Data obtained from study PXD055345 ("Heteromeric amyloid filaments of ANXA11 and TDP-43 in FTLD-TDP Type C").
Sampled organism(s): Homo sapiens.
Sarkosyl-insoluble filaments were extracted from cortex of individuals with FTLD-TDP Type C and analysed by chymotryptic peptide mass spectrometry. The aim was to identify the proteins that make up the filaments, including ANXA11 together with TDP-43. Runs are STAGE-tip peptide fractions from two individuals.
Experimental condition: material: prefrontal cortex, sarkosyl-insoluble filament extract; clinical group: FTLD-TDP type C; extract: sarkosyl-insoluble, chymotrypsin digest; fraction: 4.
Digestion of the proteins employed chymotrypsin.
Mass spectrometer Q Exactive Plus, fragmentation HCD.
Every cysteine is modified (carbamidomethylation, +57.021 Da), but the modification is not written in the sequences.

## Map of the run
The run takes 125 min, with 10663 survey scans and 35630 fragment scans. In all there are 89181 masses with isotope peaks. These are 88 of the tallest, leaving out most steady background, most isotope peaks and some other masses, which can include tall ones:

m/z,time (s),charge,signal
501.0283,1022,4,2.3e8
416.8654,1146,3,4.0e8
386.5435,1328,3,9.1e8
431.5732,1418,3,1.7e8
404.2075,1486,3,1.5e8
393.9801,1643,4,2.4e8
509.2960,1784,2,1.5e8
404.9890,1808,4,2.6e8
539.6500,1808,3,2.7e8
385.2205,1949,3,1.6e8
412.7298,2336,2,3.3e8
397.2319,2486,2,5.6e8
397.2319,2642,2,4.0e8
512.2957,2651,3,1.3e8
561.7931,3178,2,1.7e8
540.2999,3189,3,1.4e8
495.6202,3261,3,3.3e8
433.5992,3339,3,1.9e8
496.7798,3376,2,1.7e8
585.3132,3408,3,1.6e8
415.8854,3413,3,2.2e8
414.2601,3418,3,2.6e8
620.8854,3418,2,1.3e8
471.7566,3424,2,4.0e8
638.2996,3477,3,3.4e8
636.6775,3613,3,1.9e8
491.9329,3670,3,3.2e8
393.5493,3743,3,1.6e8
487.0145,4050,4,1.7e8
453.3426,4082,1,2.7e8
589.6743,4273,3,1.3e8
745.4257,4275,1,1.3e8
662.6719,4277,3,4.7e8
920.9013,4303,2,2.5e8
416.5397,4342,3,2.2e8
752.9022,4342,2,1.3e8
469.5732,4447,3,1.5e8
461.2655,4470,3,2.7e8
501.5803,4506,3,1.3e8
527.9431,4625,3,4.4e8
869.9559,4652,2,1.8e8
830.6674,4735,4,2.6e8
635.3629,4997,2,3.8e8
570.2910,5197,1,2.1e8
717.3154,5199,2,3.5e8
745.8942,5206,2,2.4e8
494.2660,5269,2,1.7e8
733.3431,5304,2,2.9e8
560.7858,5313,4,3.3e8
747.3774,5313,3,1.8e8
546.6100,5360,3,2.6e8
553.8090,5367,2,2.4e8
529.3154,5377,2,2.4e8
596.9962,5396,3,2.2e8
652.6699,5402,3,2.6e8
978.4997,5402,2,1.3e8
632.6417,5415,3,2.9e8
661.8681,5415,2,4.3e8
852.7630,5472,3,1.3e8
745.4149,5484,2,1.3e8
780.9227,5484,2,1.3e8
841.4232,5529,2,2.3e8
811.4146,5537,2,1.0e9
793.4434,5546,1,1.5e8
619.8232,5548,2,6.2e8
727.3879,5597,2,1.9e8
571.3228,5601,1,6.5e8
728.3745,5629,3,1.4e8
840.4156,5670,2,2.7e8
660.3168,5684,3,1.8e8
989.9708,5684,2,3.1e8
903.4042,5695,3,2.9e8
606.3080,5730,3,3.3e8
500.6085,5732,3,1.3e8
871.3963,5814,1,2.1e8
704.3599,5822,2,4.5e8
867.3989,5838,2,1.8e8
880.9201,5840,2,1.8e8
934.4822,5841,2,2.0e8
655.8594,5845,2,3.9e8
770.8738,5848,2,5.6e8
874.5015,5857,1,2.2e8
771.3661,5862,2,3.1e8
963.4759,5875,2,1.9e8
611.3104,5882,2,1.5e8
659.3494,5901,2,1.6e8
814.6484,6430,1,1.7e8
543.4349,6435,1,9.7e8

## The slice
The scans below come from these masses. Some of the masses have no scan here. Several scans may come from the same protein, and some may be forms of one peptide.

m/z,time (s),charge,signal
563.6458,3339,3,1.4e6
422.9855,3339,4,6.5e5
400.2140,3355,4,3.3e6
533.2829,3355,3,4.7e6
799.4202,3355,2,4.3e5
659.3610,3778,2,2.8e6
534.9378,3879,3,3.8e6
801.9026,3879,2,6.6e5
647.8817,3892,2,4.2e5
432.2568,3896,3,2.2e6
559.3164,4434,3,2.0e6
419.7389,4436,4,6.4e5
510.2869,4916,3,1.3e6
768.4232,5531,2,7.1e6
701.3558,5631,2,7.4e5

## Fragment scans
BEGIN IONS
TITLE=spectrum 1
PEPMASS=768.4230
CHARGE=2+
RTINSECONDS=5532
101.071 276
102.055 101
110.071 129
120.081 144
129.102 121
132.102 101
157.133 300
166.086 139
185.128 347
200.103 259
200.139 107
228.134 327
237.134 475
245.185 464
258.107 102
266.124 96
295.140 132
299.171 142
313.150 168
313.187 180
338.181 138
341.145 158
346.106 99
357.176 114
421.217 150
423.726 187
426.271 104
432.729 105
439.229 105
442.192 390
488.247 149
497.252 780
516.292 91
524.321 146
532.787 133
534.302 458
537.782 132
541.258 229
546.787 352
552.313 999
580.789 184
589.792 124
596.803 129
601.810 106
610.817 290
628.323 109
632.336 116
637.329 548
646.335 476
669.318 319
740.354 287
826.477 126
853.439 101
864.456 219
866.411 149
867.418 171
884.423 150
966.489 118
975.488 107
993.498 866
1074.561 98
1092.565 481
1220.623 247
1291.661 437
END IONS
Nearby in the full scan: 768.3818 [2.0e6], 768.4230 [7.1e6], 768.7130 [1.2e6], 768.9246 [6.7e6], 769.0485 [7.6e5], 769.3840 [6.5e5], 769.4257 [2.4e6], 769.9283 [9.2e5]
Proposed sequence: VHTTLPSQEVQALL
Certainty: almost certain, 99%
Could also be: none in contention
Ion assignments:
132.102 → y1
245.185 → y2
237.134 → b2
338.181 → b3
439.229 → b4
552.313 → b5
864.456 → b8
432.729 → b8++
993.498 → b9
497.252 → b9++
1092.565 → b10
546.787 → b10++
1220.623 → b11
610.817 → b11++
1291.661 → b12
646.335 → b12++
426.271 → y4-H2O
421.217 → b4-H2O
534.302 → b5-H2O
423.726 → b8-H2O++
975.488 → b9-H2O
488.247 → b9-H2O++
1074.561 → b10-H2O
537.782 → b10-H2O++
601.810 → b11-H2O++
637.329 → b12-H2O++
524.321 → a5
157.133 → internal AL-CO
185.128 → internal AL
200.103 → internal QA
200.139 → internal VQ-CO
228.134 → internal VQ
258.107 → internal QE
295.140 → internal PSQ-H2O
299.171 → internal VQA
313.150 → internal PSQ
313.187 → internal QAL
357.176 → internal QEV
442.192 → internal PSQE
541.258 → internal PSQEV
669.318 → internal PSQEVQ
101.071 → imm Q
102.055 → imm E
110.071 → imm H

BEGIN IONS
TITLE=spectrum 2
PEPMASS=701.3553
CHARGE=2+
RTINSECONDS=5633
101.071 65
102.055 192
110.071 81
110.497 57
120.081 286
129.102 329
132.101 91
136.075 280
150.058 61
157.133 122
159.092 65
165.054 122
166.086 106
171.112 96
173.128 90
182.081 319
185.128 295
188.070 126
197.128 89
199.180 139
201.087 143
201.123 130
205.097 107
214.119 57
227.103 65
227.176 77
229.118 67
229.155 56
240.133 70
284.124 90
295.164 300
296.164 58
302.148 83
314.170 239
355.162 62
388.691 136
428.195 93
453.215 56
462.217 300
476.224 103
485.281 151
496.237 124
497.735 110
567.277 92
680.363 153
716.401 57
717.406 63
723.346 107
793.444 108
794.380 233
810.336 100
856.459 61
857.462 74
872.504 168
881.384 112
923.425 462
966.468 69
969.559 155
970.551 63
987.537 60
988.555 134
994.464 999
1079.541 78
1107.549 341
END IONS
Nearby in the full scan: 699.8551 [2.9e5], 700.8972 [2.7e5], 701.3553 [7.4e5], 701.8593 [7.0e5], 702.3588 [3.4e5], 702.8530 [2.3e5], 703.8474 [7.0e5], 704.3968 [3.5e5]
Proposed sequence: IPGCPPTAEALLY
Certainty: almost certain, 99%
Could also be: none in contention
Ion assignments:
182.081 → y1
295.164 → y2
428.195 → b4
723.346 → b7
794.380 → b8
923.425 → b9
994.464 → b10
1107.549 → b11
966.468 → a10
314.170 → internal EAL
496.237 → internal PPTAE
567.277 → internal PPTAEA
102.055 → imm E
136.075 → imm Y

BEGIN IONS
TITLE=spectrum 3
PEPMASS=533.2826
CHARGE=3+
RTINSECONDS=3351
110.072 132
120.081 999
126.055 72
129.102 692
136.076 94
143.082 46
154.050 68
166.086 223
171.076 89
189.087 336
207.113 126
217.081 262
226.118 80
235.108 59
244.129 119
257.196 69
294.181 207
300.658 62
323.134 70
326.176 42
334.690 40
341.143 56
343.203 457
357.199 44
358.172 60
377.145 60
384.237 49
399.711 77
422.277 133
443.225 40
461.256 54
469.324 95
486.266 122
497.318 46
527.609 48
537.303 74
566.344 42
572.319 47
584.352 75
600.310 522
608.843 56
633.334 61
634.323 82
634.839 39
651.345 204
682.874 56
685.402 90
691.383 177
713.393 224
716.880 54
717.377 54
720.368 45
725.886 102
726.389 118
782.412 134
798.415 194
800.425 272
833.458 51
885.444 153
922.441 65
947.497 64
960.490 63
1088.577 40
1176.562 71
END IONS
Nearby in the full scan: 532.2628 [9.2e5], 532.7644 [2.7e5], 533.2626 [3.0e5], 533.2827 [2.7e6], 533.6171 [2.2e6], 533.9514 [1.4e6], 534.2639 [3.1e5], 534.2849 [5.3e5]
Proposed sequence: SEIRNISFNDKKF
Certainty: almost certain, 99%
Could also be: none in contention
Ion assignments:
166.086 → y1
294.181 → y2
422.277 → y3
537.303 → y4
651.345 → y5
326.176 → y5++
798.415 → y6
399.711 → y6++
885.444 → y7
443.225 → y7++
634.839 → y10++
691.383 → y11++
461.256 → y11+++
217.081 → b2
486.266 → b4
600.310 → b5
300.658 → b5++
713.393 → b6
357.199 → b6++
800.425 → b7
947.497 → b8
1176.562 → b10
716.880 → b12++
633.334 → y5-H2O
634.323 → y5-NH3
682.874 → y11-NH3++
782.412 → b7-H2O
189.087 → a2
685.402 → a6
527.609 → parent-NH3+++
207.113 → internal SF-CO
235.108 → internal SF
244.129 → internal DK
257.196 → internal KK
358.172 → internal NDK
377.145 → internal FND
384.237 → internal IRN
497.318 → internal IRNI
120.081 → imm F
717.377 → b12++ isotope

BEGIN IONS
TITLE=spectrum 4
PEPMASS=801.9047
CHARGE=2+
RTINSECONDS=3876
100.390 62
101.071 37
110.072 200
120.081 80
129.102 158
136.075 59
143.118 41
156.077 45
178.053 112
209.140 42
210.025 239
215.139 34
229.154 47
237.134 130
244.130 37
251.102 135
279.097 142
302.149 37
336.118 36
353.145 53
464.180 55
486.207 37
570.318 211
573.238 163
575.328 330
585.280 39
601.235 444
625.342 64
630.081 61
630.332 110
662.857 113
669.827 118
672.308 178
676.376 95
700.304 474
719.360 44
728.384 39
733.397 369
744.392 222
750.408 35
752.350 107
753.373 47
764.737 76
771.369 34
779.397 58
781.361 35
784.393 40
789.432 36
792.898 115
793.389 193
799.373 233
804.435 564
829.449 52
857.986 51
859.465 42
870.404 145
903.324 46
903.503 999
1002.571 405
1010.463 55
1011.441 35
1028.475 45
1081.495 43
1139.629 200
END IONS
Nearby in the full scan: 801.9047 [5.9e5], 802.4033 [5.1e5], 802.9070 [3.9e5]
Proposed sequence: DYGQHVVAGTPGRVF
Certainty: almost certain, 99%
Could also be: none in contention
Ion assignments:
575.328 → y5
676.376 → y6
733.397 → y7
804.435 → y8
903.503 → y9
1002.571 → y10
1139.629 → y11
570.318 → y11++
662.857 → y13++
744.392 → y14++
279.097 → b2
336.118 → b3
464.180 → b4
601.235 → b5
700.304 → b6
799.373 → b7
870.404 → b8
1028.475 → b10
669.827 → b13++
719.360 → b14++
625.342 → y12-H2O++
781.361 → b7-H2O
1010.463 → b10-H2O
1011.441 → b10-NH3
251.102 → a2
573.238 → a5
672.308 → a6
792.898 → parent-H2O++
793.389 → parent-NH3++
209.140 → internal HV-CO
237.134 → internal HV
486.207 → internal YGQH
101.071 → imm Q
110.072 → imm H
120.081 → imm F
136.075 → imm Y

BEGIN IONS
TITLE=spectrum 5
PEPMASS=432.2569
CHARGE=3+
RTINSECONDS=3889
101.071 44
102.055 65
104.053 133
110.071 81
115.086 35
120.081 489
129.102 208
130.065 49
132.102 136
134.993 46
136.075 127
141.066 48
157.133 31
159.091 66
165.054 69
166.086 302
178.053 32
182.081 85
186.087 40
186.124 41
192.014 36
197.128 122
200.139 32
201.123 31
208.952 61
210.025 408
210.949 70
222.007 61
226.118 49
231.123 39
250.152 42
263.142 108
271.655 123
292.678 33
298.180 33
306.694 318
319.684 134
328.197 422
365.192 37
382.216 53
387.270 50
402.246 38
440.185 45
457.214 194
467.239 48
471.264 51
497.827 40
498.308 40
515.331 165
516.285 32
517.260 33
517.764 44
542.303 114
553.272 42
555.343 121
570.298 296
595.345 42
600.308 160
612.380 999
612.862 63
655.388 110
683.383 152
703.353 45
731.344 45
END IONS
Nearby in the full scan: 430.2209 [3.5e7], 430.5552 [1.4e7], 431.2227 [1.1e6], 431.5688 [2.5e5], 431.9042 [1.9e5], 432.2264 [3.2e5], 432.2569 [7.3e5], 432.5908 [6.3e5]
Proposed sequence: ANDRLLPQRVL
Certainty: almost certain, 99%
Could also be: none in contention
Ion assignments:
132.102 → y1
387.270 → y3
515.331 → y4
612.380 → y5
306.694 → y5++
497.827 → y8++
555.343 → y9++
186.087 → b2
457.214 → b4
570.298 → b5
683.383 → b6
498.308 → y4-NH3
298.180 → y5-NH3++
440.185 → b4-NH3
553.272 → b5-NH3
542.303 → a5
655.388 → a6
382.216 → internal PQR
101.071 → imm Q

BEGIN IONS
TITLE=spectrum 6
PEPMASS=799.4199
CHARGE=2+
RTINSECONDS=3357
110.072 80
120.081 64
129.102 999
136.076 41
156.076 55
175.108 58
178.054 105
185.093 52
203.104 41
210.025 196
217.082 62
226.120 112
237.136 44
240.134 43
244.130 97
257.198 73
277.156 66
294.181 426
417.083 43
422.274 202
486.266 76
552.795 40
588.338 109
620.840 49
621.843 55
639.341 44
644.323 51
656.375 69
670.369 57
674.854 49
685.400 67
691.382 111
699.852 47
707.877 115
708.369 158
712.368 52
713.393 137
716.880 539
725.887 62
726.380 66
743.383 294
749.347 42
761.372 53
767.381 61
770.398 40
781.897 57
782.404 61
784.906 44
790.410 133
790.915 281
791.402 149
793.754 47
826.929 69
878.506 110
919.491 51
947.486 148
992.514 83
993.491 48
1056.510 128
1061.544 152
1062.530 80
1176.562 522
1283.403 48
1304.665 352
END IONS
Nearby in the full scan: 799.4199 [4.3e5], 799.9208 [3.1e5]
The same neutral mass as scan 3, in a different charge state and at about the same time. The peaks in common include scan 3's b4, b6, b8, b10, b12++, y2, y3 and y11++.
Proposed sequence: SEIRNISFNDKKF
Certainty: almost certain, 99%
Could also be: none in contention
Ion assignments:
294.181 → y2
422.274 → y3
691.382 → y11++
217.082 → b2
486.266 → b4
713.393 → b6
947.486 → b8
1061.544 → b9
1176.562 → b10
1304.665 → b11
716.880 → b12++
277.156 → y2-NH3
644.323 → b11-NH3++
707.877 → b12-H2O++
708.369 → b12-NH3++
685.400 → a6
790.410 → parent-H2O++
244.130 → internal DK
257.198 → internal KK
120.081 → imm F

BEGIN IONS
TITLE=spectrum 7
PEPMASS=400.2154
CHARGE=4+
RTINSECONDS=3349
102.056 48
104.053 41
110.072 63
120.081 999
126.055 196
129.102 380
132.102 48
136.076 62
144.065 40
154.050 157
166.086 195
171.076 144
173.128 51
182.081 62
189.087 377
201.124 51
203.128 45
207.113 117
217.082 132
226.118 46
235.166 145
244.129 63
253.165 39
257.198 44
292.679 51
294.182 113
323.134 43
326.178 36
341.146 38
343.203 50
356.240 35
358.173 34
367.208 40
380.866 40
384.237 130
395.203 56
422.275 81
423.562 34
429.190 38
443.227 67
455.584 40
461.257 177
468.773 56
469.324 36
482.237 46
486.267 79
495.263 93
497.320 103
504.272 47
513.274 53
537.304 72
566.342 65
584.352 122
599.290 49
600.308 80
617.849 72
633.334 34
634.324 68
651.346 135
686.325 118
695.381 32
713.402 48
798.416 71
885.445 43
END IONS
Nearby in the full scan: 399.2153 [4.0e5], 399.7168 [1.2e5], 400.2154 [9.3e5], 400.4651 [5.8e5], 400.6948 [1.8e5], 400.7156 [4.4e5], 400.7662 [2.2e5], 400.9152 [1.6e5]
Same neutral mass as scan 3, at another charge and at about the same time. Shared peaks include that scan's y3, y4, y5, y5++, y6, y7, y7++ and y11+++.
Proposed sequence: SEIRNISFNDKKF
Certainty: almost certain, 99%
Could also be: none in contention
Ion assignments:
166.086 → y1
294.182 → y2
422.275 → y3
537.304 → y4
651.346 → y5
326.178 → y5++
798.416 → y6
885.445 → y7
443.227 → y7++
423.562 → y10+++
461.257 → y11+++
504.272 → y12+++
217.082 → b2
486.267 → b4
600.308 → b5
203.128 → y3-NH3++
633.334 → y5-H2O
634.324 → y5-NH3
695.381 → b6-H2O
189.087 → a2
173.128 → internal IS-CO
201.124 → internal IS
244.129 → internal DK
257.198 → internal KK
358.173 → internal NDK
384.237 → internal IRN
497.320 → internal IRNI
513.274 → internal EIRN
102.056 → imm E
120.081 → imm F

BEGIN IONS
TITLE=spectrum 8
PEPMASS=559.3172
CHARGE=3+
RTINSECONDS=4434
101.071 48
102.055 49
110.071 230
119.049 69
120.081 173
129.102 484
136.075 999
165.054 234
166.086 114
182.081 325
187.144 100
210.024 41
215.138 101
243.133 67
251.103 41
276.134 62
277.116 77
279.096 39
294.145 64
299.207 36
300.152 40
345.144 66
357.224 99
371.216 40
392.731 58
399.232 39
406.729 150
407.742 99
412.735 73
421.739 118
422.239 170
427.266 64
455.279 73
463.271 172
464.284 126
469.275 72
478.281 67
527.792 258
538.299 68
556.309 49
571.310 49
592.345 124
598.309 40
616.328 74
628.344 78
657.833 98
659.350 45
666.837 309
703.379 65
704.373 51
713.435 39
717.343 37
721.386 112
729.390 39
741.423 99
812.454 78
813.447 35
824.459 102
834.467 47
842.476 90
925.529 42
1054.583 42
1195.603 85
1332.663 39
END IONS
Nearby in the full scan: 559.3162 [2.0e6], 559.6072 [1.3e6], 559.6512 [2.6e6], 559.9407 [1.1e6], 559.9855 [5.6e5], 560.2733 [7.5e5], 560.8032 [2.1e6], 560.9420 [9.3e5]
Proposed sequence: VKRDELTLEGIKQF
Certainty: almost certain, 99%
Could also be: none in contention
Ion assignments:
166.086 → y1
294.145 → y2
422.239 → y3
592.345 → y5
721.386 → y6
834.467 → y7
628.344 → b5
741.423 → b6
371.216 → b6++
842.476 → b7
421.739 → b7++
478.281 → b8++
571.310 → b10++
276.134 → y2-H2O
277.116 → y2-NH3
703.379 → y6-H2O
824.459 → b7-H2O
412.735 → b7-H2O++
469.275 → b8-H2O++
299.207 → internal GIK
300.152 → internal LEG
427.266 → internal GIKQ
101.071 → imm Q
102.055 → imm E
120.081 → imm F
Probably co-isolated: HPRGPAPVLEYDYY, 3+, precursor 559.61. Ions: y1 182.081, y2 345.144, b6 616.328, b8 812.454, b9 925.529, b12 1332.663

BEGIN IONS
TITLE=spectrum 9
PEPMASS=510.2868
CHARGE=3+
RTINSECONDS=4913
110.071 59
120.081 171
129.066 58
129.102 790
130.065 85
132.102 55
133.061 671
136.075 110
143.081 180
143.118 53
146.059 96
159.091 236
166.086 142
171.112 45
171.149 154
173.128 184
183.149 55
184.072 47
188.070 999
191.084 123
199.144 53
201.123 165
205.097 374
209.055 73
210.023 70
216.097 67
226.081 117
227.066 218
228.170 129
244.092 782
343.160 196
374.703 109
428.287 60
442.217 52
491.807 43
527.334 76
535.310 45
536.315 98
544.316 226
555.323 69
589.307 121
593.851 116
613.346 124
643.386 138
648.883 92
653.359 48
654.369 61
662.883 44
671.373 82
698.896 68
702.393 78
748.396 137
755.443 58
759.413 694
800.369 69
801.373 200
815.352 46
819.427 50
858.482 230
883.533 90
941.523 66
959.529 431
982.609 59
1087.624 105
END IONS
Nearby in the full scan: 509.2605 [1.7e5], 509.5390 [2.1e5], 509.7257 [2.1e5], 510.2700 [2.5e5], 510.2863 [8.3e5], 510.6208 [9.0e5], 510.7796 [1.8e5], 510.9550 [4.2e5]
Proposed sequence: DQVVKTVGLREVW
Certainty: almost certain, 99%
Could also be: none in contention
Ion assignments:
205.097 → y1
589.307 → y4
702.393 → y5
759.413 → y6
858.482 → y7
959.529 → y8
1087.624 → y9
544.316 → y9++
593.851 → y10++
643.386 → y11++
244.092 → b2
343.160 → b3
671.373 → b6
613.346 → b11++
662.883 → b12++
941.523 → y8-H2O
535.310 → y9-H2O++
698.896 → y12-NH3++
226.081 → b2-H2O
227.066 → b2-NH3
653.359 → b6-H2O
654.369 → b12-NH3++
216.097 → a2
143.118 → internal GL-CO
171.112 → internal GL
171.149 → internal VV-CO
173.128 → internal TV-CO
199.144 → internal VV
201.123 → internal TV
228.170 → internal VK
428.287 → internal VVKT
159.091 → imm W

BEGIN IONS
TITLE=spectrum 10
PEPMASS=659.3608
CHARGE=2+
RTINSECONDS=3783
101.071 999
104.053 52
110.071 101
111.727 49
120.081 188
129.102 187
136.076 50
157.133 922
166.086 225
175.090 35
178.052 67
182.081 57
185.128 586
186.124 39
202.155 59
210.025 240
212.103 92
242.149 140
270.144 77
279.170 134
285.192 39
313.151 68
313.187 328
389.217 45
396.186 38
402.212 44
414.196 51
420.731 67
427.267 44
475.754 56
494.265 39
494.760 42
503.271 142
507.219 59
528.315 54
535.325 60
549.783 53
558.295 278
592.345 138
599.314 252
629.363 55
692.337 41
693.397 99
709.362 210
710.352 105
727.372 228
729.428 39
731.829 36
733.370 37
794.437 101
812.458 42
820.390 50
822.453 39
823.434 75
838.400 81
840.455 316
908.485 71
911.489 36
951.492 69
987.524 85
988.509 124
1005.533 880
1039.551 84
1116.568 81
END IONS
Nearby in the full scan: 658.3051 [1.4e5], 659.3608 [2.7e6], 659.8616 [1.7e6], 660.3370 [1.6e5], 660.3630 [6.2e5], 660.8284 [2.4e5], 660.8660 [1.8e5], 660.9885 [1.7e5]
Proposed sequence: AIQPNTTGKQLF
Certainty: almost certain, 99%
Could also be: none in contention
Ion assignments:
166.086 → y1
279.170 → y2
535.325 → y4
592.345 → y5
693.397 → y6
794.437 → y7
908.485 → y8
1005.533 → y9
503.271 → y9++
185.128 → b2
313.187 → b3
911.489 → b9
1039.551 → b10
389.217 → y3-H2O
987.524 → y9-H2O
988.509 → y9-NH3
494.265 → y9-H2O++
494.760 → y9-NH3++
1116.568 → y10-NH3
558.295 → y10-H2O++
157.133 → a2
285.192 → a3
186.124 → internal GK
212.103 → internal PN
242.149 → internal IQ
313.151 → internal PNT
414.196 → internal PNTT
427.267 → internal GKQL
599.314 → internal PNTTGK
101.071 → imm Q
120.081 → imm F

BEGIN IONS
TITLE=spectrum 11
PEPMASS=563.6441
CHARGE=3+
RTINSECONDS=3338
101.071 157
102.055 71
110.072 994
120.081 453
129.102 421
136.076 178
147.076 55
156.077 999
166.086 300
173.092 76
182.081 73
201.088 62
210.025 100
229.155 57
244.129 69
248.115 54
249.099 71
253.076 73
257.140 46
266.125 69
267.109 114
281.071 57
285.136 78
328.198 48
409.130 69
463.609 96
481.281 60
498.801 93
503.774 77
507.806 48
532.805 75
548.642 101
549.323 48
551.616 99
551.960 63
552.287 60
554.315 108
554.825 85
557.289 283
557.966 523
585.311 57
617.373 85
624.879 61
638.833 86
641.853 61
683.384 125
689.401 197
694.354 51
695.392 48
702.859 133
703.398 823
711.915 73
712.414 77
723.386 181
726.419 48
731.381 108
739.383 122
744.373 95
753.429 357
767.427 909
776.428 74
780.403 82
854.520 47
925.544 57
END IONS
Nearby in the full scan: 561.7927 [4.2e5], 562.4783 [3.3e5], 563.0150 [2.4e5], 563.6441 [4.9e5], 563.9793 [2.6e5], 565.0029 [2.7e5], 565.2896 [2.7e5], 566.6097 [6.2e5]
Proposed sequence: ANDRLLPQRVLEQH
Certainty: highly likely, 90%
Could also be: none in contention
Ion assignments:
156.077 → y1
503.774 → y8++
463.609 → y11+++
683.384 → b6
532.805 → b9++
703.398 → b12++
767.427 → b13++
266.125 → y2-H2O
267.109 → y2-NH3
552.287 → b5-H2O
557.966 → parent-NH3+++
101.071 → imm Q
102.055 → imm E
110.072 → imm H

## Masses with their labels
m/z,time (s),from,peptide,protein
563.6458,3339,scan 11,ANDRLLPQRVLEQH,RDX
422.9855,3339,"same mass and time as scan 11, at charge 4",ANDRLLPQRVLEQH,RDX
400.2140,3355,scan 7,SEIRNISFNDKKF,RDX (or a close relative)
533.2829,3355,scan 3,SEIRNISFNDKKF,RDX (or a close relative)
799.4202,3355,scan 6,SEIRNISFNDKKF,RDX (or a close relative)
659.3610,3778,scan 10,AIQPNTTGKQLF,RDX (or a close relative)
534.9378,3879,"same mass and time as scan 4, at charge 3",DYGQHVVAGTPGRVF,EIF4A3
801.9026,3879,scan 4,DYGQHVVAGTPGRVF,EIF4A3
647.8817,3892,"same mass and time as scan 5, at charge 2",ANDRLLPQRVL,RDX
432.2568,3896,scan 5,ANDRLLPQRVL,RDX
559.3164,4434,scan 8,VKRDELTLEGIKQF,EIF4A3
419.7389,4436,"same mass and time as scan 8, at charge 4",VKRDELTLEGIKQF,EIF4A3
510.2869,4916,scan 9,DQVVKTVGLREVW,RDX
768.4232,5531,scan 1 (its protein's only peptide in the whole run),VHTTLPSQEVQALL,CCS (rests on one peptide)
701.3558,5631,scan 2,IPGCPPTAEALLY,NDUFS7

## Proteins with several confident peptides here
- Scans 3, 5, 6, 7, 9, 10 and 11: 5 peptides of Radixin (RDX, P35241). These scans cover residues 19-43, 148-161 and 243-255 of its 583 residues. 2 of the peptides could also come from a close relative.
- Scans 4 and 8: 2 peptides of Eukaryotic initiation factor 4A-III (EIF4A3, P38919). These scans cover residues 154-168 and 241-254 of its 411 residues.